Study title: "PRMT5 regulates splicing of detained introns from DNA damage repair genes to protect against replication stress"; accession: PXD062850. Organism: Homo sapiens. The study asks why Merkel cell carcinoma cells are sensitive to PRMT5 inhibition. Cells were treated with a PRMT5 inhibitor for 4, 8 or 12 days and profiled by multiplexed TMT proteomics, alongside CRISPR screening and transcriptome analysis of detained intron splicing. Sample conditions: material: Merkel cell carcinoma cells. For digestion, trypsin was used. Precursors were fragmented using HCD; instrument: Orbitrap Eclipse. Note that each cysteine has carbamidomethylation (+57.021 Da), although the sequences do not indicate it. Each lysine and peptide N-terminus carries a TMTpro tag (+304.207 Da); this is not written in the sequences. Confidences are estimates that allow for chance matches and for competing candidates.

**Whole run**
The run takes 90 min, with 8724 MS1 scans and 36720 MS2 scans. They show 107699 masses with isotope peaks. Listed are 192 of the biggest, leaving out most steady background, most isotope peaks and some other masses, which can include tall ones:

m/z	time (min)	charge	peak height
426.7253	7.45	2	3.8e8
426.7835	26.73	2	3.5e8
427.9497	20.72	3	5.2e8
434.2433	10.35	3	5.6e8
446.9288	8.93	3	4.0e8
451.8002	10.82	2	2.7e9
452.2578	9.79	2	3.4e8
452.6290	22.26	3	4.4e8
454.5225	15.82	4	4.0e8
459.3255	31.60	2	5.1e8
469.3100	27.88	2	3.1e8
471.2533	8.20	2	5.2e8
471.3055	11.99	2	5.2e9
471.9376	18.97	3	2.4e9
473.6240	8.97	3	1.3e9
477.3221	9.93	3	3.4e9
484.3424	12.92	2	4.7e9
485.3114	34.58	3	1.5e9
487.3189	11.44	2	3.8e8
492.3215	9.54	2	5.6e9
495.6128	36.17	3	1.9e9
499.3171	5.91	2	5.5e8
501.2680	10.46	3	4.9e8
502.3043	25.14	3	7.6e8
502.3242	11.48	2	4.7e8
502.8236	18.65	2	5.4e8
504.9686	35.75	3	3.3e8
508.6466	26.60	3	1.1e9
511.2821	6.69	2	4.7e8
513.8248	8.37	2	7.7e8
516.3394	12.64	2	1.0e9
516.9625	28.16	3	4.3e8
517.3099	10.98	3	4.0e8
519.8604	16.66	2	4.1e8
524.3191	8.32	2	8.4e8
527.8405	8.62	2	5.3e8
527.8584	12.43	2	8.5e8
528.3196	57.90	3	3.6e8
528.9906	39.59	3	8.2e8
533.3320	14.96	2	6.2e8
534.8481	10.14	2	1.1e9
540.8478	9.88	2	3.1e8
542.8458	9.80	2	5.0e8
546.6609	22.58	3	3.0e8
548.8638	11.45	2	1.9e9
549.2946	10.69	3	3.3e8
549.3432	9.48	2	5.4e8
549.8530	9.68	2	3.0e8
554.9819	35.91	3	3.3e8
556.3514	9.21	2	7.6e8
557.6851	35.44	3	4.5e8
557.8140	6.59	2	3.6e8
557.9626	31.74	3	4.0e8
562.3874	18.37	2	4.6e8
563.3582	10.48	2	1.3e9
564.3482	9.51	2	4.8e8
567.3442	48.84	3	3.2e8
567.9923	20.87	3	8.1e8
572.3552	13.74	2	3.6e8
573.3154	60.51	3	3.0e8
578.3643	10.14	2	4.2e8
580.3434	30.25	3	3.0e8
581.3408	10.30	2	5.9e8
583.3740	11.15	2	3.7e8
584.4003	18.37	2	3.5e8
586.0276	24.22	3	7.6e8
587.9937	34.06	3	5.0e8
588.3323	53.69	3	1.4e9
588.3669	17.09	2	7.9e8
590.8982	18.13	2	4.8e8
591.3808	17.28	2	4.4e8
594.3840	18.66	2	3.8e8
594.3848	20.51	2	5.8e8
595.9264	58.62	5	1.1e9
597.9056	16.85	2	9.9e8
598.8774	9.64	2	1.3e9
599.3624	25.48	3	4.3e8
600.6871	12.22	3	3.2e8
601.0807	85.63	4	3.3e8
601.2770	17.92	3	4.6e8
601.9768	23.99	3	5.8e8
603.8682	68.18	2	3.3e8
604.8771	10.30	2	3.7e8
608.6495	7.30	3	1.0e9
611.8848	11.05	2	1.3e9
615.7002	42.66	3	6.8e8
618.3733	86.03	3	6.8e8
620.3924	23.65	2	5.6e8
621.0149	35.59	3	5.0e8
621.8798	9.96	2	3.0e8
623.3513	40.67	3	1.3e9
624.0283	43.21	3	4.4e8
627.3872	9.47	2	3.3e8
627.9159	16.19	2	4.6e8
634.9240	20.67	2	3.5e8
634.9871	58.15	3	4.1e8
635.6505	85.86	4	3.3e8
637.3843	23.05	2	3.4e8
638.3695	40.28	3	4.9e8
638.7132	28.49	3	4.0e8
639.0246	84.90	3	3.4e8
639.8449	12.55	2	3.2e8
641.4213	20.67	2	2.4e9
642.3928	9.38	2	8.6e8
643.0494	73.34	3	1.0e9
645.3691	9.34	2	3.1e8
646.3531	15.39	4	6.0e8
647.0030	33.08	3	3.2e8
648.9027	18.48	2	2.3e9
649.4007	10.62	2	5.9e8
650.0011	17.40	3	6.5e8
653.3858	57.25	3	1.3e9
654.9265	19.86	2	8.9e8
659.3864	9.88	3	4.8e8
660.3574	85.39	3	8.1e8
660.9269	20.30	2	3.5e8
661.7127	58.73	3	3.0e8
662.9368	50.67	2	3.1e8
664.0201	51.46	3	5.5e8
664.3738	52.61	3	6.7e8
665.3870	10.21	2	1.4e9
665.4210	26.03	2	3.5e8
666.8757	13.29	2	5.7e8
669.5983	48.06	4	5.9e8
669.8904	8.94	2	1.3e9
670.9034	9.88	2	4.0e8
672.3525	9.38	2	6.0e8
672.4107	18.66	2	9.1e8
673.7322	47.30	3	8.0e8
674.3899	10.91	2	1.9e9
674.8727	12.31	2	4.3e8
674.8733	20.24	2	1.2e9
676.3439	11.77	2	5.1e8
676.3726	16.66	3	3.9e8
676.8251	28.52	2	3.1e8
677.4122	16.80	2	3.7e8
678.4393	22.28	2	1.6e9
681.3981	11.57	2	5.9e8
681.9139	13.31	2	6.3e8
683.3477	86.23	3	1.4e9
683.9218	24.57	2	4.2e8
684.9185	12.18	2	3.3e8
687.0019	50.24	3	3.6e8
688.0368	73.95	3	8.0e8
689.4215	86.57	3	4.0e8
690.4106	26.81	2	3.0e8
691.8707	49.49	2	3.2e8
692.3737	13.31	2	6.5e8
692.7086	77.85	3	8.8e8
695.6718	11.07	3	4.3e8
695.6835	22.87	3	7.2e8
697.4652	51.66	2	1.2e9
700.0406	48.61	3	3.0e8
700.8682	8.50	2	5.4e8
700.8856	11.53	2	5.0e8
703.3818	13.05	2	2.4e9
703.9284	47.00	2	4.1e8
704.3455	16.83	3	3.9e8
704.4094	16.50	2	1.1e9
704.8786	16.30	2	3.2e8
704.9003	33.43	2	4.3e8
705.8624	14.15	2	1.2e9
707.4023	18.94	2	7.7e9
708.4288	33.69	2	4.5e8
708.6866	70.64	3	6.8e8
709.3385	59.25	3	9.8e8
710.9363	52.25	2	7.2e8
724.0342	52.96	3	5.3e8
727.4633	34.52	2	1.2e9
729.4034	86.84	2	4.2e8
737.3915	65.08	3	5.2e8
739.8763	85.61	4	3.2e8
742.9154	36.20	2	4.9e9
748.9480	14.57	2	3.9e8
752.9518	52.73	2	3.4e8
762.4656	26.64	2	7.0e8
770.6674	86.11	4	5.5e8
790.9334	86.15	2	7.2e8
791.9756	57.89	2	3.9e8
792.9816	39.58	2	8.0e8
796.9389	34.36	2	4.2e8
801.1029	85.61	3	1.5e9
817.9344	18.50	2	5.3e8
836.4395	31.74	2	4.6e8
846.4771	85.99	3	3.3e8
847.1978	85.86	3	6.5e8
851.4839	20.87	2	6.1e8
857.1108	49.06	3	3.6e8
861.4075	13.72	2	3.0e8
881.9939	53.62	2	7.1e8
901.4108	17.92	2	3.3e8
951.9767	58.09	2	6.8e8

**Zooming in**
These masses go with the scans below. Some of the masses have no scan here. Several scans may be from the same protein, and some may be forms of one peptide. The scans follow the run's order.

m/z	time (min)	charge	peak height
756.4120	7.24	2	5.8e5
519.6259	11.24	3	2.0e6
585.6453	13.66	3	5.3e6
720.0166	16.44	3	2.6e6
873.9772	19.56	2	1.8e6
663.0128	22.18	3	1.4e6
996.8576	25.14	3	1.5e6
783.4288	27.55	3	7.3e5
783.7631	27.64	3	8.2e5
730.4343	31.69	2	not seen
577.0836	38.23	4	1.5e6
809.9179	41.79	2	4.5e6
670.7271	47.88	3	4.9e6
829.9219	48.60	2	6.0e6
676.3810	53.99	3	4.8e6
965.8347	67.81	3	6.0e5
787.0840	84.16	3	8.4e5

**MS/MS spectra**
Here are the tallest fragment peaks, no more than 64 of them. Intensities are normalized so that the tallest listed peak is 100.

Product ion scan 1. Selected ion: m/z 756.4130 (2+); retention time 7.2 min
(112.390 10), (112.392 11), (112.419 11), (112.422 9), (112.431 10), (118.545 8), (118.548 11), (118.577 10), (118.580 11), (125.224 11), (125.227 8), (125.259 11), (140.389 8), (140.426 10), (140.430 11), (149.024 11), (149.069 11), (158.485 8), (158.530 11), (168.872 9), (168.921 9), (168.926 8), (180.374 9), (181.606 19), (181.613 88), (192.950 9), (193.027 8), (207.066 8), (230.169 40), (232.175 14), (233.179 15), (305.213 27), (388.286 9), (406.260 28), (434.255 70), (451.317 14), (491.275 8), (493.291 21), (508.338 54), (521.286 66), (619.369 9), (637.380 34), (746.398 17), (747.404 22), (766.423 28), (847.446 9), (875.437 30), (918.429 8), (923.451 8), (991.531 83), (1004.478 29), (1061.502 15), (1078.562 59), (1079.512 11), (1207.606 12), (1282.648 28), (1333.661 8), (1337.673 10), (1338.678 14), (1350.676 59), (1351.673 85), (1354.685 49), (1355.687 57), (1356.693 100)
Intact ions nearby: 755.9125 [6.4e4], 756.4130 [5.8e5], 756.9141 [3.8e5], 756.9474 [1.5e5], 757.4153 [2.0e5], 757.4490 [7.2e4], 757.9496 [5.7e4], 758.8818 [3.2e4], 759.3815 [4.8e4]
Top candidate: ESPQEEGK, 0.99
Peak assignments:
(112.390 10) unassigned, (112.392 11) unassigned, (112.419 11) unassigned, (112.422 9) unassigned, (112.431 10) unassigned, (118.545 8) unassigned, (118.548 11) unassigned, (118.577 10) unassigned, (118.580 11) unassigned, (125.224 11) unassigned, (125.227 8) unassigned, (125.259 11) unassigned, (140.389 8) unassigned, (140.426 10) unassigned, (140.430 11) unassigned, (149.024 11) unassigned, (149.069 11) unassigned, (158.485 8) unassigned, (158.530 11) unassigned, (168.872 9) unassigned, (168.921 9) unassigned, (168.926 8) unassigned, (180.374 9) unassigned, (181.606 19) unassigned, (181.613 88) unassigned, (192.950 9) unassigned, (193.027 8) unassigned, (207.066 8) unassigned, (230.169 40) unassigned, (232.175 14) unassigned, (233.179 15) unassigned, (305.213 27) whole tag, (388.286 9) unassigned, (406.260 28) a1, (434.255 70) b1, (451.317 14) y1, (491.275 8) unassigned, (493.291 21) a2, (508.338 54) y2, (521.286 66) b2, (619.369 9) y3-H2O, (637.380 34) y3, (746.398 17) b4, (747.404 22) precursor-H2O^2, (766.423 28) y4, (847.446 9) a5, (875.437 30) b5, (918.429 8) unassigned, (923.451 8) unassigned, (991.531 83) y6, (1004.478 29) b6, (1061.502 15) b7, (1078.562 59) y7, (1079.512 11) unassigned, (1207.606 12) unassigned, (1282.648 28) unassigned, (1333.661 8) unassigned, (1337.673 10) unassigned, (1338.678 14) unassigned, (1350.676 59) unassigned, (1351.673 85) unassigned, (1354.685 49) unassigned, (1355.687 57) unassigned, (1356.693 100) unassigned

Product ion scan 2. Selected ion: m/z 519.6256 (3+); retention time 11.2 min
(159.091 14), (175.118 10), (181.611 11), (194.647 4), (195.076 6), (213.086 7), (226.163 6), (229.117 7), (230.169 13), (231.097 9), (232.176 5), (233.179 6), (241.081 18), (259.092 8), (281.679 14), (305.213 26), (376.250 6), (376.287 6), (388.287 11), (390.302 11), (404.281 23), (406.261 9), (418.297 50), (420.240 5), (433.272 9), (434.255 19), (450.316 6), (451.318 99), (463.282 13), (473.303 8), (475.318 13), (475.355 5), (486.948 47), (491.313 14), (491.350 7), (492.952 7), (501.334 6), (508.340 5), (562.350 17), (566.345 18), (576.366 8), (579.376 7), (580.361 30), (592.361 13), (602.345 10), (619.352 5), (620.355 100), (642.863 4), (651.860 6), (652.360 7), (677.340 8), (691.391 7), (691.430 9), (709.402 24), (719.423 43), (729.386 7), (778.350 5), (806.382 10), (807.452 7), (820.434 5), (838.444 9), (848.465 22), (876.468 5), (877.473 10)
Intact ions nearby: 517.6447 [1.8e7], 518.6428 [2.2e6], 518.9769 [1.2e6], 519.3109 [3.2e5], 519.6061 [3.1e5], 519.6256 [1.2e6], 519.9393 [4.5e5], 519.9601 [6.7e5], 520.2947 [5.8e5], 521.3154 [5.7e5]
Top candidate: VSEVEEEK, 0.99
Peak assignments:
(159.091 14) unassigned, (175.118 10) unassigned, (181.611 11) unassigned, (194.647 4) unassigned, (195.076 6) unassigned, (213.086 7) unassigned, (226.163 6) y1^2, (229.117 7) int EV, (230.169 13) unassigned, (231.097 9) int EE-CO, (232.176 5) unassigned, (233.179 6) unassigned, (241.081 18) int EE-H2O, (259.092 8) int EE, (281.679 14) y2-H2O^2, (305.213 26) whole tag, (376.250 6) unassigned, (376.287 6) a1, (388.287 11) unassigned, (390.302 11) unassigned, (404.281 23) b1, (406.261 9) unassigned, (418.297 50) unassigned, (420.240 5) unassigned, (433.272 9) unassigned, (434.255 19) unassigned, (450.316 6) unassigned, (451.318 99) y1, (463.282 13) unassigned, (473.303 8) b2-H2O, (475.318 13) unassigned, (475.355 5) unassigned, (486.948 47) unassigned, (491.313 14) b2, (491.350 7) unassigned, (492.952 7) unassigned, (501.334 6) unassigned, (508.340 5) unassigned, (562.350 17) y2-H2O, (566.345 18) unassigned, (576.366 8) unassigned, (579.376 7) unassigned, (580.361 30) y2, (592.361 13) a3, (602.345 10) b3-H2O, (619.352 5) unassigned, (620.355 100) b3, (642.863 4) unassigned, (651.860 6) unassigned, (652.360 7) unassigned, (677.340 8) unassigned, (691.391 7) y3-H2O, (691.430 9) a4, (709.402 24) y3, (719.423 43) b4, (729.386 7) unassigned, (778.350 5) unassigned, (806.382 10) unassigned, (807.452 7) unassigned, (820.434 5) y4-H2O, (838.444 9) y4, (848.465 22) b5, (876.468 5) unassigned, (877.473 10) unassigned

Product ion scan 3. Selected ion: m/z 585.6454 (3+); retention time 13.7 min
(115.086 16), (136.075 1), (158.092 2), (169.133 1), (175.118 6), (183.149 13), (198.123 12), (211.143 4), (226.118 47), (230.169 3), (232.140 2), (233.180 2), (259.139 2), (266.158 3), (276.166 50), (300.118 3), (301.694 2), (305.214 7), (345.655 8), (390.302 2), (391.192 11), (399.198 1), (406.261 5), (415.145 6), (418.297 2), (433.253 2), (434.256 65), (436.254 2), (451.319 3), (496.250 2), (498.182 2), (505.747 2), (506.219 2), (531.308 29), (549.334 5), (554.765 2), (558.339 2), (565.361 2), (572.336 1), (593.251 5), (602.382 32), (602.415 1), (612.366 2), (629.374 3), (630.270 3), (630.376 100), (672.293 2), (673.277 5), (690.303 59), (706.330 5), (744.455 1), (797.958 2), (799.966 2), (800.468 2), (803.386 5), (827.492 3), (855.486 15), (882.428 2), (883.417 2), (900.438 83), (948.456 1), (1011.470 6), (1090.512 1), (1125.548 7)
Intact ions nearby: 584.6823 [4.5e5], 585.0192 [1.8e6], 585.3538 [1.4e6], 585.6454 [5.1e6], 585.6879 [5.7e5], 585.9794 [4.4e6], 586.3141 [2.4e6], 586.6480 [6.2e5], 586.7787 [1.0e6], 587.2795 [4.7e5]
Top candidate: EPVPQPLPSDDTR, 0.99
Peak assignments:
(115.086 16) unassigned, (136.075 1) unassigned, (158.092 2) y1-NH3, (169.133 1) unassigned, (175.118 6) y1, (183.149 13) int PL-CO, (198.123 12) int PQ-CO, (211.143 4) int PL, (226.118 47) int PQ, (230.169 3) unassigned, (232.140 2) unassigned, (233.180 2) unassigned, (259.139 2) y2-NH3, (266.158 3) unassigned, (276.166 50) y2, (300.118 3) int PSD, (301.694 2) unassigned, (305.214 7) whole tag, (345.655 8) y6^2, (390.302 2) unassigned, (391.192 11) y3, (399.198 1) unassigned, (406.261 5) a1, (415.145 6) int PSDD, (418.297 2) unassigned, (433.253 2) unassigned, (434.256 65) b1, (436.254 2) int PQPL, (451.319 3) unassigned, (496.250 2) unassigned, (498.182 2) unassigned, (505.747 2) y9-H2O^2, (506.219 2) y4, (531.308 29) b2, (549.334 5) unassigned, (554.765 2) y10-NH3^2, (558.339 2) unassigned, (565.361 2) unassigned, (572.336 1) unassigned, (593.251 5) y5, (602.382 32) a3, (602.415 1) unassigned, (612.366 2) b3-H2O, (629.374 3) unassigned, (630.270 3) unassigned, (630.376 100) b3, (672.293 2) y6-H2O, (673.277 5) y6-NH3, (690.303 59) y6, (706.330 5) unassigned, (744.455 1) unassigned, (797.958 2) unassigned, (799.966 2) unassigned, (800.468 2) unassigned, (803.386 5) y7, (827.492 3) a5, (855.486 15) b5, (882.428 2) y8-H2O, (883.417 2) y8-NH3, (900.438 83) y8, (948.456 1) unassigned, (1011.470 6) y9-NH3, (1090.512 1) unassigned, (1125.548 7) y10

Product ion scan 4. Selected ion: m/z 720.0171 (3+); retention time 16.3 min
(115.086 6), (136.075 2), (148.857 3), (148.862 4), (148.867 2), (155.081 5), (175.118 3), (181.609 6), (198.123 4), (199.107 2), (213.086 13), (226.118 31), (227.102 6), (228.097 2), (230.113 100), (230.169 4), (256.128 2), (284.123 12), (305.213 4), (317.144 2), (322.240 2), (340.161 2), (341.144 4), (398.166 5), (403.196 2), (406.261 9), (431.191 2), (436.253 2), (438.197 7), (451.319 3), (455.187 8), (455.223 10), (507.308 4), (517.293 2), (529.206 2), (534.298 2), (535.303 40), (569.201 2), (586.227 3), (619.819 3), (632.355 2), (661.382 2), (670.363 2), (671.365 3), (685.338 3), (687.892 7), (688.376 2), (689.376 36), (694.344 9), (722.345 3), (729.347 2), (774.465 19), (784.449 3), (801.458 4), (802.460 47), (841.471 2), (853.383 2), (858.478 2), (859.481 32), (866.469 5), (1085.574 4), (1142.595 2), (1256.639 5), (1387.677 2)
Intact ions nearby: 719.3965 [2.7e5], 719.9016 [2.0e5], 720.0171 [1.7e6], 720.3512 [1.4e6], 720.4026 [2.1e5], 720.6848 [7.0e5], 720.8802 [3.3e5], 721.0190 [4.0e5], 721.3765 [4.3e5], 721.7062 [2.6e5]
Top candidate: TEPGIGPEGNMSTGAPQPN, 0.99
Peak assignments:
(115.086 6) unassigned, (136.075 2) unassigned, (148.857 3) unassigned, (148.862 4) unassigned, (148.867 2) unassigned, (155.081 5) int PG, (175.118 3) unassigned, (181.609 6) unassigned, (198.123 4) int PQ-CO, (199.107 2) int EP-CO, (213.086 13) y2-NH3, (226.118 31) int PQ, (227.102 6) int EP, (228.097 2) unassigned, (230.113 100) y2, (230.169 4) unassigned, (256.128 2) unassigned, (284.123 12) int EPG, (305.213 4) whole tag, (317.144 2) int STGA, (322.240 2) unassigned, (340.161 2) y3-H2O, (341.144 4) y3-NH3, (398.166 5) int PEGN, (403.196 2) unassigned, (406.261 9) b1, (431.191 2) unassigned, (436.253 2) unassigned, (438.197 7) y4-NH3, (451.319 3) unassigned, (455.187 8) unassigned, (455.223 10) y4, (507.308 4) a2, (517.293 2) b2-H2O, (529.206 2) int PEGNM, (534.298 2) unassigned, (535.303 40) b2, (569.201 2) unassigned, (586.227 3) unassigned, (619.819 3) unassigned, (632.355 2) b3, (661.382 2) a4, (670.363 2) unassigned, (671.365 3) b4-H2O, (685.338 3) unassigned, (687.892 7) unassigned, (688.376 2) unassigned, (689.376 36) b4, (694.344 9) unassigned, (722.345 3) unassigned, (729.347 2) unassigned, (774.465 19) a5, (784.449 3) b5-H2O, (801.458 4) unassigned, (802.460 47) b5, (841.471 2) b6-H2O, (853.383 2) unassigned, (858.478 2) unassigned, (859.481 32) b6, (866.469 5) unassigned, (1085.574 4) b8, (1142.595 2) b9, (1256.639 5) b10, (1387.677 2) b11

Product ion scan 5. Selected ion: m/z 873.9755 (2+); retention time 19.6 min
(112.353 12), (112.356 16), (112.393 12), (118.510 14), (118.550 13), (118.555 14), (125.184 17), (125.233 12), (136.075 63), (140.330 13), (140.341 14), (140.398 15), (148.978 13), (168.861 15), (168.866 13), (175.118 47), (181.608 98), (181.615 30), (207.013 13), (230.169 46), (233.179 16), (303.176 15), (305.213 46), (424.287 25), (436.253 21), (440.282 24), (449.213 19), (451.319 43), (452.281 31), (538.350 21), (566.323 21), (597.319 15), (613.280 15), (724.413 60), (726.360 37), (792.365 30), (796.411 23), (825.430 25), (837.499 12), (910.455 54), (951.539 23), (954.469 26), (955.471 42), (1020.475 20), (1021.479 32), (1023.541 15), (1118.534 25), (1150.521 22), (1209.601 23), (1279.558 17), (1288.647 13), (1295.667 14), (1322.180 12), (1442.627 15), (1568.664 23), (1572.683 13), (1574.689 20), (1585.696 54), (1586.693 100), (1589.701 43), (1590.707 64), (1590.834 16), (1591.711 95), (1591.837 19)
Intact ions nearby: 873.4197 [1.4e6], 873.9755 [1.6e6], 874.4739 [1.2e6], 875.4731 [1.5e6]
Top candidate: FNTENLGESK, 0.99
Peak assignments:
(112.353 12) unassigned, (112.356 16) unassigned, (112.393 12) unassigned, (118.510 14) unassigned, (118.550 13) unassigned, (118.555 14) unassigned, (125.184 17) unassigned, (125.233 12) unassigned, (136.075 63) unassigned, (140.330 13) unassigned, (140.341 14) unassigned, (140.398 15) unassigned, (148.978 13) unassigned, (168.861 15) unassigned, (168.866 13) unassigned, (175.118 47) unassigned, (181.608 98) unassigned, (181.615 30) unassigned, (207.013 13) unassigned, (230.169 46) unassigned, (233.179 16) unassigned, (303.176 15) unassigned, (305.213 46) whole tag, (424.287 25) a1, (436.253 21) unassigned, (440.282 24) unassigned, (449.213 19) unassigned, (451.319 43) y1, (452.281 31) b1, (538.350 21) y2, (566.323 21) b2, (597.319 15) unassigned, (613.280 15) unassigned, (724.413 60) y4, (726.360 37) unassigned, (792.365 30) unassigned, (796.411 23) b4, (825.430 25) unassigned, (837.499 12) y5, (910.455 54) b5, (951.539 23) y6, (954.469 26) unassigned, (955.471 42) unassigned, (1020.475 20) unassigned, (1021.479 32) unassigned, (1023.541 15) b6, (1118.534 25) unassigned, (1150.521 22) unassigned, (1209.601 23) b8, (1279.558 17) unassigned, (1288.647 13) unassigned, (1295.667 14) y9, (1322.180 12) unassigned, (1442.627 15) unassigned, (1568.664 23) unassigned, (1572.683 13) unassigned, (1574.689 20) unassigned, (1585.696 54) unassigned, (1586.693 100) unassigned, (1589.701 43) unassigned, (1590.707 64) unassigned, (1590.834 16) unassigned, (1591.711 95) unassigned, (1591.837 19) unassigned

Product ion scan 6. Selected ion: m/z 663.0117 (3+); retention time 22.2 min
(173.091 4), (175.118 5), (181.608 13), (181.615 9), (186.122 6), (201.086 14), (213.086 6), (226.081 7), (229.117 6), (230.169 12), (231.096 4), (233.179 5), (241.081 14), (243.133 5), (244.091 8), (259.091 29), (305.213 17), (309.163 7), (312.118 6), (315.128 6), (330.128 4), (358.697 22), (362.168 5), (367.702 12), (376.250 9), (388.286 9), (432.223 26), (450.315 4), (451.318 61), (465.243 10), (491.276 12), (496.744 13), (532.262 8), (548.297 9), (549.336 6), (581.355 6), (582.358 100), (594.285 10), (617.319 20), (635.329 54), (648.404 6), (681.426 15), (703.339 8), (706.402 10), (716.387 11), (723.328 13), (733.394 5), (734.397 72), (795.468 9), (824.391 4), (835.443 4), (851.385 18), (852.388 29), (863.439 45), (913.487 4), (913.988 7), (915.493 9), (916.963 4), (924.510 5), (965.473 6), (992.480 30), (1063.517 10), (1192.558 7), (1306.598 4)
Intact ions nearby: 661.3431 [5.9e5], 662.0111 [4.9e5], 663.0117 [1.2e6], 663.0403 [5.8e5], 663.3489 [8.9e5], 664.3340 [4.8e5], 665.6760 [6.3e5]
Top candidate: ADGSVEEAENVMK, 0.99
Peak assignments:
(173.091 4) int EA-CO, (175.118 5) unassigned, (181.608 13) unassigned, (181.615 9) unassigned, (186.122 6) unassigned, (201.086 14) int EA, (213.086 6) unassigned, (226.081 7) int EN-H2O, (229.117 6) int VE, (230.169 12) unassigned, (231.096 4) int EE-CO, (233.179 5) unassigned, (241.081 14) int EE-H2O, (243.133 5) unassigned, (244.091 8) int EN, (259.091 29) int EE, (305.213 17) whole tag, (309.163 7) unassigned, (312.118 6) int EEA-H2O, (315.128 6) int AEN, (330.128 4) int EEA, (358.697 22) unassigned, (362.168 5) unassigned, (367.702 12) unassigned, (376.250 9) b1, (388.286 9) unassigned, (432.223 26) unassigned, (450.315 4) unassigned, (451.318 61) y1, (465.243 10) unassigned, (491.276 12) b2, (496.744 13) unassigned, (532.262 8) unassigned, (548.297 9) b3, (549.336 6) unassigned, (581.355 6) unassigned, (582.358 100) y2, (594.285 10) unassigned, (617.319 20) b4-H2O, (635.329 54) b4, (648.404 6) unassigned, (681.426 15) y3, (703.339 8) unassigned, (706.402 10) a5, (716.387 11) b5-H2O, (723.328 13) unassigned, (733.394 5) unassigned, (734.397 72) b5, (795.468 9) y4, (824.391 4) unassigned, (835.443 4) a6, (851.385 18) unassigned, (852.388 29) unassigned, (863.439 45) b6, (913.487 4) unassigned, (913.988 7) unassigned, (915.493 9) unassigned, (916.963 4) unassigned, (924.510 5) y5, (965.473 6) unassigned, (992.480 30) b7, (1063.517 10) b8, (1192.558 7) b9, (1306.598 4) b10

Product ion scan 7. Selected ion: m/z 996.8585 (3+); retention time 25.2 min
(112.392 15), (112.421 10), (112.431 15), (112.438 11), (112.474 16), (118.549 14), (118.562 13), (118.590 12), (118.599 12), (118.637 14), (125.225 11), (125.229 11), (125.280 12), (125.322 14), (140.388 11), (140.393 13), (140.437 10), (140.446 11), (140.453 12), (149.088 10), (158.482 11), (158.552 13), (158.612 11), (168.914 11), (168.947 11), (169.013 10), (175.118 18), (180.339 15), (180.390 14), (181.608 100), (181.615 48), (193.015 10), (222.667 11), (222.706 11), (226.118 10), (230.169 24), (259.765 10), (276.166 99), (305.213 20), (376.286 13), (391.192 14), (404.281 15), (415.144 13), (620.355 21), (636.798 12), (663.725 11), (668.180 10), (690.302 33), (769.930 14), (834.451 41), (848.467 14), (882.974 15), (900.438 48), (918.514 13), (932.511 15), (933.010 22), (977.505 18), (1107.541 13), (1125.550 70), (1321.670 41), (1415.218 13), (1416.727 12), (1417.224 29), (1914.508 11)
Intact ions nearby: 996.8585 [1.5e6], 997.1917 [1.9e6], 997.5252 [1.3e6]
Relative to scan 3, this peptide measures about 1233.64 Da heavier. The peaks in common include scan 3's y1, y2, y3, y6, y8 and y10.
Top candidate: VSEVEEEKEPVPQPLPSDDTR, 0.99
Peak assignments:
(112.392 15) unassigned, (112.421 10) unassigned, (112.431 15) unassigned, (112.438 11) unassigned, (112.474 16) unassigned, (118.549 14) unassigned, (118.562 13) unassigned, (118.590 12) unassigned, (118.599 12) unassigned, (118.637 14) unassigned, (125.225 11) unassigned, (125.229 11) unassigned, (125.280 12) unassigned, (125.322 14) unassigned, (140.388 11) unassigned, (140.393 13) unassigned, (140.437 10) unassigned, (140.446 11) unassigned, (140.453 12) unassigned, (149.088 10) unassigned, (158.482 11) unassigned, (158.552 13) unassigned, (158.612 11) unassigned, (168.914 11) unassigned, (168.947 11) unassigned, (169.013 10) unassigned, (175.118 18) y1, (180.339 15) unassigned, (180.390 14) unassigned, (181.608 100) unassigned, (181.615 48) unassigned, (193.015 10) unassigned, (222.667 11) unassigned, (222.706 11) unassigned, (226.118 10) int PQ, (230.169 24) unassigned, (259.765 10) unassigned, (276.166 99) y2, (305.213 20) whole tag, (376.286 13) a1, (391.192 14) y3, (404.281 15) b1, (415.144 13) int PSDD, (620.355 21) b3, (636.798 12) unassigned, (663.725 11) unassigned, (668.180 10) unassigned, (690.302 33) y6, (769.930 14) b8^2, (834.451 41) b9^2, (848.467 14) b5, (882.974 15) b10^2, (900.438 48) y8, (918.514 13) unassigned, (932.511 15) b11^2, (933.010 22) y14-H2O^2, (977.505 18) b6, (1107.541 13) y10-H2O, (1125.550 70) y10, (1321.670 41) y12, (1415.218 13) unassigned, (1416.727 12) unassigned, (1417.224 29) unassigned, (1914.508 11) unassigned

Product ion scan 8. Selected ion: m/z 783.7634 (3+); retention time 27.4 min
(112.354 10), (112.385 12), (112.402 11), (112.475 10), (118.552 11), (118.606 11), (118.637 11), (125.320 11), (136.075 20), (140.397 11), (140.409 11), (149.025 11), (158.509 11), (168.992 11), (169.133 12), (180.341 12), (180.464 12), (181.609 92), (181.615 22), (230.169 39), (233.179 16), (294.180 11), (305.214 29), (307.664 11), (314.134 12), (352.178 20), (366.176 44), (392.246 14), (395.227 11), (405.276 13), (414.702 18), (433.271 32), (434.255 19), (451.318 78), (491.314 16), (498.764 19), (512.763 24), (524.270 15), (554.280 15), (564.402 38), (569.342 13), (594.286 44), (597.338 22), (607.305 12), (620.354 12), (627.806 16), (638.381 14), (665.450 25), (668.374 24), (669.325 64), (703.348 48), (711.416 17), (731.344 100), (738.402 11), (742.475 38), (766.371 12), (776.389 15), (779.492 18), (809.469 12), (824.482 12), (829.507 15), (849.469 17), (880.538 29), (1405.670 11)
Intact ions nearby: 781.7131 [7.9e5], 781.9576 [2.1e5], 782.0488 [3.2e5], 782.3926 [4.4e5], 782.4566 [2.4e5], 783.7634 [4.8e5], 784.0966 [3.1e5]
Top candidate: ECHPPVTETLTNTLK picked at isotope +1, 0.99
Peak assignments:
(112.354 10) unassigned, (112.385 12) unassigned, (112.402 11) unassigned, (112.475 10) unassigned, (118.552 11) unassigned, (118.606 11) unassigned, (118.637 11) unassigned, (125.320 11) unassigned, (136.075 20) unassigned, (140.397 11) unassigned, (140.409 11) unassigned, (149.025 11) unassigned, (158.509 11) unassigned, (168.992 11) unassigned, (169.133 12) unassigned, (180.341 12) unassigned, (180.464 12) unassigned, (181.609 92) unassigned, (181.615 22) unassigned, (230.169 39) unassigned, (233.179 16) unassigned, (294.180 11) int PPV, (305.214 29) whole tag, (307.664 11) unassigned, (314.134 12) unassigned, (352.178 20) unassigned, (366.176 44) b3^2, (392.246 14) unassigned, (395.227 11) int PPVT, (405.276 13) unassigned, (414.702 18) b4^2, (433.271 32) unassigned, (434.255 19) b1, (451.318 78) y1, (491.314 16) unassigned, (498.764 19) unassigned, (512.763 24) b6^2, (524.270 15) int PPVTE, (554.280 15) b7-H2O^2, (564.402 38) y2, (569.342 13) unassigned, (594.286 44) b2, (597.338 22) unassigned, (607.305 12) unassigned, (620.354 12) unassigned, (627.806 16) b8^2, (638.381 14) unassigned, (665.450 25) y3, (668.374 24) unassigned, (669.325 64) b9-H2O^2, (703.348 48) a3, (711.416 17) unassigned, (731.344 100) b3, (738.402 11) unassigned, (742.475 38) unassigned, (766.371 12) unassigned, (776.389 15) b11-H2O^2, (779.492 18) y4, (809.469 12) y12^2, (824.482 12) unassigned, (829.507 15) unassigned, (849.469 17) unassigned, (880.538 29) y5, (1405.670 11) unassigned

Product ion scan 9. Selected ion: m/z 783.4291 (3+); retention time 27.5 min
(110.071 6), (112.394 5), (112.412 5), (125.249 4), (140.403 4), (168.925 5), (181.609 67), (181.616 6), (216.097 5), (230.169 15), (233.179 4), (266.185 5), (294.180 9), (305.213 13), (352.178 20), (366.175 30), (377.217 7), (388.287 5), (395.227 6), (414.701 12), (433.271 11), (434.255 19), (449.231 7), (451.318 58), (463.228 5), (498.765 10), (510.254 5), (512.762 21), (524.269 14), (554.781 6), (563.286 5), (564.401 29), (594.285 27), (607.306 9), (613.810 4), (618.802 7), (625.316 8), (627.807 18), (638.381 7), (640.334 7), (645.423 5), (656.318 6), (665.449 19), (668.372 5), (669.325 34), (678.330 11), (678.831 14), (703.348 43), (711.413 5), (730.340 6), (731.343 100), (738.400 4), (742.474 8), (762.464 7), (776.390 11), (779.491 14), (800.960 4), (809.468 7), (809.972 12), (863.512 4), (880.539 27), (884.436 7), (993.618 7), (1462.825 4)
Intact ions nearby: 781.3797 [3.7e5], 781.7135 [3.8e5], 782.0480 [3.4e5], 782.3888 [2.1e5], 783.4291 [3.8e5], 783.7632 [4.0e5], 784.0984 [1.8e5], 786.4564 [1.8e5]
Top candidate: ECHPPVTETLTNTLK, 0.99
Peak assignments:
(110.071 6) immonium H, (112.394 5) unassigned, (112.412 5) unassigned, (125.249 4) unassigned, (140.403 4) unassigned, (168.925 5) unassigned, (181.609 67) unassigned, (181.616 6) unassigned, (216.097 5) int TN, (230.169 15) unassigned, (233.179 4) unassigned, (266.185 5) unassigned, (294.180 9) int PPV, (305.213 13) whole tag, (352.178 20) unassigned, (366.175 30) b3^2, (377.217 7) unassigned, (388.287 5) unassigned, (395.227 6) int PPVT, (414.701 12) b4^2, (433.271 11) unassigned, (434.255 19) b1, (449.231 7) unassigned, (451.318 58) y1, (463.228 5) b5^2, (498.765 10) unassigned, (510.254 5) unassigned, (512.762 21) b6^2, (524.269 14) int PPVTE, (554.781 6) unassigned, (563.286 5) b7^2, (564.401 29) y2, (594.285 27) b2, (607.306 9) unassigned, (613.810 4) unassigned, (618.802 7) b8-H2O^2, (625.316 8) int PPVTET, (627.807 18) b8^2, (638.381 7) unassigned, (640.334 7) unassigned, (645.423 5) unassigned, (656.318 6) unassigned, (665.449 19) y3, (668.372 5) unassigned, (669.325 34) b9-H2O^2, (678.330 11) b9^2, (678.831 14) b9^2 M+1, (703.348 43) a3, (711.413 5) unassigned, (730.340 6) unassigned, (731.343 100) b3, (738.400 4) unassigned, (742.474 8) unassigned, (762.464 7) y4-NH3, (776.390 11) b11-H2O^2, (779.491 14) y4, (800.960 4) y12-NH3^2, (809.468 7) y12^2, (809.972 12) y12^2 M+1, (863.512 4) y5-NH3, (880.539 27) y5, (884.436 7) unassigned, (993.618 7) y6, (1462.825 4) unassigned

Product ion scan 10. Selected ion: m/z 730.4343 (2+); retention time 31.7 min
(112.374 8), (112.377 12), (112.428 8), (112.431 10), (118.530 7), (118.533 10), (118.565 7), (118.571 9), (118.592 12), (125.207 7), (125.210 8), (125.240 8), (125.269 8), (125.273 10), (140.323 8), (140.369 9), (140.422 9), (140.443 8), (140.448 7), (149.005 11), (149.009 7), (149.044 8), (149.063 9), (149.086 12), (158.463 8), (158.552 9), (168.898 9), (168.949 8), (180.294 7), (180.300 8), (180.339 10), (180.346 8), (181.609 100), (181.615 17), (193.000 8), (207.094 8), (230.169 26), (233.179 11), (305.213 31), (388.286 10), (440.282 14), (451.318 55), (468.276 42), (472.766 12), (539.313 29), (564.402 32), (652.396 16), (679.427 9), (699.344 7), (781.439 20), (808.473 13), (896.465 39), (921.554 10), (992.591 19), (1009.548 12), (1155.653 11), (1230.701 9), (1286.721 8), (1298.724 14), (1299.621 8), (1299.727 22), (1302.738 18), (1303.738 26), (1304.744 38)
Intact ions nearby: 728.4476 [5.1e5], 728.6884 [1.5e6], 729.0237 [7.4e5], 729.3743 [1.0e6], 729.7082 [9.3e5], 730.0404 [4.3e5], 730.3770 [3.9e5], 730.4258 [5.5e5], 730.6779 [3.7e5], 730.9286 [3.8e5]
Top candidate: YAIEDLK, 0.99
Peak assignments:
(112.374 8) unassigned, (112.377 12) unassigned, (112.428 8) unassigned, (112.431 10) unassigned, (118.530 7) unassigned, (118.533 10) unassigned, (118.565 7) unassigned, (118.571 9) unassigned, (118.592 12) unassigned, (125.207 7) unassigned, (125.210 8) unassigned, (125.240 8) unassigned, (125.269 8) unassigned, (125.273 10) unassigned, (140.323 8) unassigned, (140.369 9) unassigned, (140.422 9) unassigned, (140.443 8) unassigned, (140.448 7) unassigned, (149.005 11) unassigned, (149.009 7) unassigned, (149.044 8) unassigned, (149.063 9) unassigned, (149.086 12) unassigned, (158.463 8) unassigned, (158.552 9) unassigned, (168.898 9) unassigned, (168.949 8) unassigned, (180.294 7) unassigned, (180.300 8) unassigned, (180.339 10) unassigned, (180.346 8) unassigned, (181.609 100) unassigned, (181.615 17) unassigned, (193.000 8) unassigned, (207.094 8) unassigned, (230.169 26) unassigned, (233.179 11) unassigned, (305.213 31) whole tag, (388.286 10) unassigned, (440.282 14) a1, (451.318 55) y1, (468.276 42) b1, (472.766 12) unassigned, (539.313 29) b2, (564.402 32) y2, (652.396 16) b3, (679.427 9) y3, (699.344 7) unassigned, (781.439 20) b4, (808.473 13) y4, (896.465 39) b5, (921.554 10) y5, (992.591 19) y6, (1009.548 12) b6, (1155.653 11) unassigned, (1230.701 9) unassigned, (1286.721 8) unassigned, (1298.724 14) unassigned, (1299.621 8) unassigned, (1299.727 22) unassigned, (1302.738 18) unassigned, (1303.738 26) unassigned, (1304.744 38) unassigned

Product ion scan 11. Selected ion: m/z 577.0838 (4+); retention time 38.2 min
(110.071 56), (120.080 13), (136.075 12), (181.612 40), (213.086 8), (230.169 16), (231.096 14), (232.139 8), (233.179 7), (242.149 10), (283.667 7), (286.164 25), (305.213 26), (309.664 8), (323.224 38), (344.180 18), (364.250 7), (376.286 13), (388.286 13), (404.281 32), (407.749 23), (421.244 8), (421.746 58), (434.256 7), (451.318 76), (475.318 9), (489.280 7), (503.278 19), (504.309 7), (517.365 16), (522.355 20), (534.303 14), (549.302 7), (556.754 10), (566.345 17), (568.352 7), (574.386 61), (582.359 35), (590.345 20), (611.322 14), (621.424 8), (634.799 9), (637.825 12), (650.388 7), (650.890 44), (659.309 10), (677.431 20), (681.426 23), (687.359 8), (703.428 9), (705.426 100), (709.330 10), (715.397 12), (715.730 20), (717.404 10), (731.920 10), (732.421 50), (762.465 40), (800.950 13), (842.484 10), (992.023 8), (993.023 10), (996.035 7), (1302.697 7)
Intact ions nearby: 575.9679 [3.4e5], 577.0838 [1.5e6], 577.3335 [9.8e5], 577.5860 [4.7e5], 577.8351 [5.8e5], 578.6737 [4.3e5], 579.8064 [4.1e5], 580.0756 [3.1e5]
Top candidate: unassigned

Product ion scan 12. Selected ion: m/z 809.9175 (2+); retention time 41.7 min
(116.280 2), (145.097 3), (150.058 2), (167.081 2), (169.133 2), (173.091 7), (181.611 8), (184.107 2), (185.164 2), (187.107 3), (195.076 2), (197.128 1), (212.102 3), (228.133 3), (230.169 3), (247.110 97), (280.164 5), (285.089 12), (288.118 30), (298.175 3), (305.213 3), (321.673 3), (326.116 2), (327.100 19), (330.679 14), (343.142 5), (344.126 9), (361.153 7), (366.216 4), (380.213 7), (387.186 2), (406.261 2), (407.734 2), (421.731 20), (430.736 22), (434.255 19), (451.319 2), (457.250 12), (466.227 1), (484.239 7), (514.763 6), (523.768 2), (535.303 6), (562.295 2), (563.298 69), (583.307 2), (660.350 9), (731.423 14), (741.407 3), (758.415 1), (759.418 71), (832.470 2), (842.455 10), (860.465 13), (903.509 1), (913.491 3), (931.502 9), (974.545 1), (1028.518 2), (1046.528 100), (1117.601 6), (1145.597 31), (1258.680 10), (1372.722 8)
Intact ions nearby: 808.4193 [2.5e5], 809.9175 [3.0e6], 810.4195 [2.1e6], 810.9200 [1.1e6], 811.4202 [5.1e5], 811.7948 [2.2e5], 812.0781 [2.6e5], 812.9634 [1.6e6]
Top candidate: EEPVTADVINPM, 0.99
Peak assignments:
(116.280 2) unassigned, (145.097 3) int TA-CO, (150.058 2) y1, (167.081 2) unassigned, (169.133 2) int PV-CO, (173.091 7) int TA, (181.611 8) unassigned, (184.107 2) int NP-CO, (185.164 2) unassigned, (187.107 3) unassigned, (195.076 2) unassigned, (197.128 1) int PV, (212.102 3) int NP, (228.133 3) int IN, (230.169 3) unassigned, (247.110 97) y2, (280.164 5) int PVT-H2O, (285.089 12) unassigned, (288.118 30) int TAD, (298.175 3) int PVT, (305.213 3) whole tag, (321.673 3) unassigned, (326.116 2) unassigned, (327.100 19) unassigned, (330.679 14) unassigned, (343.142 5) y3-H2O, (344.126 9) y3-NH3, (361.153 7) y3, (366.216 4) unassigned, (380.213 7) unassigned, (387.186 2) int VTAD, (406.261 2) a1, (407.734 2) unassigned, (421.731 20) unassigned, (430.736 22) unassigned, (434.255 19) b1, (451.319 2) unassigned, (457.250 12) unassigned, (466.227 1) unassigned, (484.239 7) int PVTAD, (514.763 6) unassigned, (523.768 2) unassigned, (535.303 6) a2, (562.295 2) unassigned, (563.298 69) b2, (583.307 2) int PVTADV, (660.350 9) b3, (731.423 14) a4, (741.407 3) b4-H2O, (758.415 1) unassigned, (759.418 71) b4, (832.470 2) a5, (842.455 10) b5-H2O, (860.465 13) b5, (903.509 1) a6, (913.491 3) b6-H2O, (931.502 9) b6, (974.545 1) unassigned, (1028.518 2) b7-H2O, (1046.528 100) b7, (1117.601 6) a8, (1145.597 31) b8, (1258.680 10) b9, (1372.722 8) b10

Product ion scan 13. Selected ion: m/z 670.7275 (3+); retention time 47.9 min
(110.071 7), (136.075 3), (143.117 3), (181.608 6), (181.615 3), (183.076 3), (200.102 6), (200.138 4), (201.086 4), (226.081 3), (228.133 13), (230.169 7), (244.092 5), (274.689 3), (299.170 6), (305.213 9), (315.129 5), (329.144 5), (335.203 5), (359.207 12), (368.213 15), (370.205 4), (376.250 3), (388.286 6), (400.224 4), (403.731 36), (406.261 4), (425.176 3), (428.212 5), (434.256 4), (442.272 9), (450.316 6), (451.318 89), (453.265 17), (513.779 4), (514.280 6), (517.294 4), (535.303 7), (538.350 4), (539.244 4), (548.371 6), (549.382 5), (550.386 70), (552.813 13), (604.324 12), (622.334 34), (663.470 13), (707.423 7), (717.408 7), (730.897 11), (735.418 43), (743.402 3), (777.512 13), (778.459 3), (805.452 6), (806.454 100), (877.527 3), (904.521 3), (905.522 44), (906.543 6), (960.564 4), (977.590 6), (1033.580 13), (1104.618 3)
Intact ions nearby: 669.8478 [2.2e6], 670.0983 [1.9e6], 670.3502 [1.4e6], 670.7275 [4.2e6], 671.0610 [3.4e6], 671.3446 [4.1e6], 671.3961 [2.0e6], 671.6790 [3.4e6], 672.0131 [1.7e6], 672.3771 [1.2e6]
Top candidate: TESIAVQAENLVK, 0.99
Peak assignments:
(110.071 7) unassigned, (136.075 3) unassigned, (143.117 3) unassigned, (181.608 6) unassigned, (181.615 3) unassigned, (183.076 3) int AE-H2O, (200.102 6) int QA, (200.138 4) int VQ-CO, (201.086 4) int AE, (226.081 3) int EN-H2O, (228.133 13) int VQ, (230.169 7) unassigned, (244.092 5) int EN, (274.689 3) unassigned, (299.170 6) int AVQ, (305.213 9) whole tag, (315.129 5) int AEN, (329.144 5) int QAE, (335.203 5) unassigned, (359.207 12) unassigned, (368.213 15) unassigned, (370.205 4) int AVQA, (376.250 3) unassigned, (388.286 6) unassigned, (400.224 4) unassigned, (403.731 36) unassigned, (406.261 4) b1, (425.176 3) unassigned, (428.212 5) int VQAE, (434.256 4) unassigned, (442.272 9) unassigned, (450.316 6) unassigned, (451.318 89) y1, (453.265 17) unassigned, (513.779 4) unassigned, (514.280 6) unassigned, (517.294 4) b2-H2O, (535.303 7) b2, (538.350 4) unassigned, (539.244 4) unassigned, (548.371 6) unassigned, (549.382 5) unassigned, (550.386 70) y2, (552.813 13) unassigned, (604.324 12) b3-H2O, (622.334 34) b3, (663.470 13) y3, (707.423 7) a4, (717.408 7) b4-H2O, (730.897 11) unassigned, (735.418 43) b4, (743.402 3) unassigned, (777.512 13) y4, (778.459 3) a5, (805.452 6) unassigned, (806.454 100) b5, (877.527 3) a6, (904.521 3) unassigned, (905.522 44) b6, (906.543 6) unassigned, (960.564 4) y6-NH3, (977.590 6) y6, (1033.580 13) b7, (1104.618 3) b8

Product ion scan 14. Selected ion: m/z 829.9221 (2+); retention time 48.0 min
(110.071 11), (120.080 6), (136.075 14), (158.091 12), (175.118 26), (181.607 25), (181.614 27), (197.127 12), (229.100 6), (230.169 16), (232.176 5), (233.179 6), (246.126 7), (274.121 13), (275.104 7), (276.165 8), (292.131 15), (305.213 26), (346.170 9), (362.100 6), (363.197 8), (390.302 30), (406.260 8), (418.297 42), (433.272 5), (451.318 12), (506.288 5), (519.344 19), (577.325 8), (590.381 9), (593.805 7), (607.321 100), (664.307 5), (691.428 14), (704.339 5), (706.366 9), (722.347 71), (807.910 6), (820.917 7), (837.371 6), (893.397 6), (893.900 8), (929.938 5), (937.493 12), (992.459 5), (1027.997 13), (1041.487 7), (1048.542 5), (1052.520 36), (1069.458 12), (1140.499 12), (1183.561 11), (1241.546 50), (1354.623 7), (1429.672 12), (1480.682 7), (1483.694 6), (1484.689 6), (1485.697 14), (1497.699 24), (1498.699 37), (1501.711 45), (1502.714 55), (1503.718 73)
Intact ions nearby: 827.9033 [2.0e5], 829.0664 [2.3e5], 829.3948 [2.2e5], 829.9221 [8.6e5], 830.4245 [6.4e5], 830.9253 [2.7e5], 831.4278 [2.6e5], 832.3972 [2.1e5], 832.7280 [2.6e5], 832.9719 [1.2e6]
Top candidate: ITATMDDMLSTR, 0.99
Peak assignments:
(110.071 11) unassigned, (120.080 6) unassigned, (136.075 14) unassigned, (158.091 12) y1-NH3, (175.118 26) y1, (181.607 25) unassigned, (181.614 27) unassigned, (197.127 12) unassigned, (229.100 6) unassigned, (230.169 16) unassigned, (232.176 5) unassigned, (233.179 6) unassigned, (246.126 7) unassigned, (274.121 13) unassigned, (275.104 7) unassigned, (276.165 8) y2, (292.131 15) unassigned, (305.213 26) whole tag, (346.170 9) y3-NH3, (362.100 6) int MDD, (363.197 8) y3, (390.302 30) a1, (406.260 8) unassigned, (418.297 42) b1, (433.272 5) unassigned, (451.318 12) unassigned, (506.288 5) unassigned, (519.344 19) b2, (577.325 8) unassigned, (590.381 9) b3, (593.805 7) unassigned, (607.321 100) y5, (664.307 5) unassigned, (691.428 14) b4, (704.339 5) y6-H2O, (706.366 9) unassigned, (722.347 71) y6, (807.910 6) unassigned, (820.917 7) precursor-H2O^2, (837.371 6) y7, (893.397 6) unassigned, (893.900 8) unassigned, (929.938 5) unassigned, (937.493 12) b6, (992.459 5) unassigned, (1027.997 13) unassigned, (1041.487 7) unassigned, (1048.542 5) unassigned, (1052.520 36) b7, (1069.458 12) y9, (1140.499 12) y10, (1183.561 11) b8, (1241.546 50) y11, (1354.623 7) unassigned, (1429.672 12) unassigned, (1480.682 7) unassigned, (1483.694 6) unassigned, (1484.689 6) unassigned, (1485.697 14) unassigned, (1497.699 24) unassigned, (1498.699 37) unassigned, (1501.711 45) unassigned, (1502.714 55) unassigned, (1503.718 73) unassigned

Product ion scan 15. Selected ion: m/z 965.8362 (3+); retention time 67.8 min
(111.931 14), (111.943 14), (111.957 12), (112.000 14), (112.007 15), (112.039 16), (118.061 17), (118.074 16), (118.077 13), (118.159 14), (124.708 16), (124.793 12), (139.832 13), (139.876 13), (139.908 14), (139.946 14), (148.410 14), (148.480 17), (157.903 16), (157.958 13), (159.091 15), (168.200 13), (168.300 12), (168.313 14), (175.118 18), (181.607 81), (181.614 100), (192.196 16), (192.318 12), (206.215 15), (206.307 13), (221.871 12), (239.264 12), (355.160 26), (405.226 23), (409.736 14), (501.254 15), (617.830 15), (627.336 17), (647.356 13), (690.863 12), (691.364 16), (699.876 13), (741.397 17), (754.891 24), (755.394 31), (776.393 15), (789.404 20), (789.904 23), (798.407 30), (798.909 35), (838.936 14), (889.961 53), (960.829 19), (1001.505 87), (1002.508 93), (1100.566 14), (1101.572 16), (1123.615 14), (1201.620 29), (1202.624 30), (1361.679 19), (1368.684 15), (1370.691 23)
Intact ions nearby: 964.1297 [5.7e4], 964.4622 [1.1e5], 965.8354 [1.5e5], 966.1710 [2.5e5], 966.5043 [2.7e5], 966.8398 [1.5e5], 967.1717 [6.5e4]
Top candidate: DRLEFWTQQSVTVPQELEMVR, 0.99
Peak assignments:
(111.931 14) unassigned, (111.943 14) unassigned, (111.957 12) unassigned, (112.000 14) unassigned, (112.007 15) unassigned, (112.039 16) unassigned, (118.061 17) unassigned, (118.074 16) unassigned, (118.077 13) unassigned, (118.159 14) unassigned, (124.708 16) unassigned, (124.793 12) unassigned, (139.832 13) unassigned, (139.876 13) unassigned, (139.908 14) unassigned, (139.946 14) unassigned, (148.410 14) unassigned, (148.480 17) unassigned, (157.903 16) unassigned, (157.958 13) unassigned, (159.091 15) immonium W, (168.200 13) unassigned, (168.300 12) unassigned, (168.313 14) unassigned, (175.118 18) y1, (181.607 81) unassigned, (181.614 100) unassigned, (192.196 16) unassigned, (192.318 12) unassigned, (206.215 15) unassigned, (206.307 13) unassigned, (221.871 12) unassigned, (239.264 12) unassigned, (355.160 26) int PQE, (405.226 23) y3, (409.736 14) b4^2, (501.254 15) y8^2, (617.830 15) b7-H2O^2, (627.336 17) unassigned, (647.356 13) y5, (690.863 12) b8^2, (691.364 16) b8^2 M+1, (699.876 13) unassigned, (741.397 17) unassigned, (754.891 24) b9^2, (755.394 31) b9^2 M+1, (776.393 15) y6, (789.404 20) b10-H2O^2, (789.904 23) b10-H2O^2 M+1, (798.407 30) b10^2, (798.909 35) b10^2 M+1, (838.936 14) b11-H2O^2, (889.961 53) unassigned, (960.829 19) unassigned, (1001.505 87) y8, (1002.508 93) y8 M+1, (1100.566 14) y9, (1101.572 16) y9 M+1, (1123.615 14) unassigned, (1201.620 29) y10, (1202.624 30) y10 M+1, (1361.679 19) unassigned, (1368.684 15) unassigned, (1370.691 23) y12-NH3

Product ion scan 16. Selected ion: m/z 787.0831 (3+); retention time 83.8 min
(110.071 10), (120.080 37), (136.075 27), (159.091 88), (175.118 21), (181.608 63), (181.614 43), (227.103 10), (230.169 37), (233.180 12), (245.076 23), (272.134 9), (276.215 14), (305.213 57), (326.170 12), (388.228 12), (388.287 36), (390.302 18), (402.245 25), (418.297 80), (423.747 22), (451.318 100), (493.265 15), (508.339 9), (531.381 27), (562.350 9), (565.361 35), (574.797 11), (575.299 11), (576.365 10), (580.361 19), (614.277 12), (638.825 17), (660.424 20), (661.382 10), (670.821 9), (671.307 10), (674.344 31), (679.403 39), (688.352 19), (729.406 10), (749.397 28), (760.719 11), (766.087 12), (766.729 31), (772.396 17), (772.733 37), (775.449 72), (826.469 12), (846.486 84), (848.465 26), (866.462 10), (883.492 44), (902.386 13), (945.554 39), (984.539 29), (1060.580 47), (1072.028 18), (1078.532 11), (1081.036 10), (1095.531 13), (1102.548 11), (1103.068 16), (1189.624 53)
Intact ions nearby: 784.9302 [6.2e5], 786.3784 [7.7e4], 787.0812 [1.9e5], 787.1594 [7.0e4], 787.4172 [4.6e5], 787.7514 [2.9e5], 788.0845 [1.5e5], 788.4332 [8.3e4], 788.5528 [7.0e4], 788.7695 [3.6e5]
Top candidate: ILEDAVDEWTGFNNK, 0.99
Peak assignments:
(110.071 10) unassigned, (120.080 37) immonium F, (136.075 27) unassigned, (159.091 88) immonium W, (175.118 21) unassigned, (181.608 63) unassigned, (181.614 43) unassigned, (227.103 10) unassigned, (230.169 37) unassigned, (233.180 12) unassigned, (245.076 23) int ED, (272.134 9) unassigned, (276.215 14) unassigned, (305.213 57) whole tag, (326.170 12) unassigned, (388.228 12) unassigned, (388.287 36) unassigned, (390.302 18) a1, (402.245 25) unassigned, (418.297 80) b1, (423.747 22) unassigned, (451.318 100) y1, (493.265 15) unassigned, (508.339 9) unassigned, (531.381 27) b2, (562.350 9) unassigned, (565.361 35) y2, (574.797 11) unassigned, (575.299 11) unassigned, (576.365 10) unassigned, (580.361 19) unassigned, (614.277 12) unassigned, (638.825 17) unassigned, (660.424 20) b3, (661.382 10) unassigned, (670.821 9) unassigned, (671.307 10) unassigned, (674.344 31) unassigned, (679.403 39) y3, (688.352 19) unassigned, (729.406 10) unassigned, (749.397 28) unassigned, (760.719 11) unassigned, (766.087 12) unassigned, (766.729 31) unassigned, (772.396 17) unassigned, (772.733 37) unassigned, (775.449 72) b4, (826.469 12) y4, (846.486 84) b5, (848.465 26) unassigned, (866.462 10) y5-NH3, (883.492 44) y5, (902.386 13) unassigned, (945.554 39) b6, (984.539 29) y6, (1060.580 47) b7, (1072.028 18) unassigned, (1078.532 11) unassigned, (1081.036 10) unassigned, (1095.531 13) unassigned, (1102.548 11) unassigned, (1103.068 16) unassigned, (1189.624 53) b8

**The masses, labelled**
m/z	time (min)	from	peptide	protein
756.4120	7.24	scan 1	ESPQEEGK	SYNE1
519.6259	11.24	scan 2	VSEVEEEK	SART1
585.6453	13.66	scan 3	EPVPQPLPSDDTR	SART1
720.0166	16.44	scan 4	TEPGIGPEGNMSTGAPQPN	ARID1A
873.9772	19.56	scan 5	FNTENLGESK	SYNE1
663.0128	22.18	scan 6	ADGSVEEAENVMK	SYNE1
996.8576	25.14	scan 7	VSEVEEEKEPVPQPLPSDDTR	SART1
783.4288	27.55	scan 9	ECHPPVTETLTNTLK	SYNE1
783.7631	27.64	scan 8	ECHPPVTETLTNTLK picked at isotope +1	SYNE1
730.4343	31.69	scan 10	YAIEDLK	SYNE1
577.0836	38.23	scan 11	not assigned	-
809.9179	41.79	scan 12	EEPVTADVINPM	SART1
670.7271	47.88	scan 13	TESIAVQAENLVK	SYNE1
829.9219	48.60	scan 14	ITATMDDMLSTR	ARID1A
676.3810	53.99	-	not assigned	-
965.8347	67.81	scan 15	DRLEFWTQQSVTVPQELEMVR	SYNE1
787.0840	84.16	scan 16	ILEDAVDEWTGFNNK	SYNE1

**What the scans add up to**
- Scans 1, 5, 6, 8, 9, 10, 13, 15 and 16: 8 peptides of Nesprin-1 (SYNE1, Q8NF91). These scans cover residues 573-585, 776-783, 1389-1401, 2538-2547, 4290-4296, 5205-5219, 6816-6836 and 7200-7214 of its 8797 residues.
- Scans 2, 3, 7 and 12: 4 peptides of U4/U6.U5 tri-snRNP-associated protein 1 (SART1, O43290). These scans cover residues 148-159 and 447-467 of its 800 residues.
- Scans 4 and 14: 2 peptides of AT-rich interactive domain-containing protein 1A (ARID1A, O14497). These scans cover residues 1290-1308 and 1907-1918 of its 2285 residues.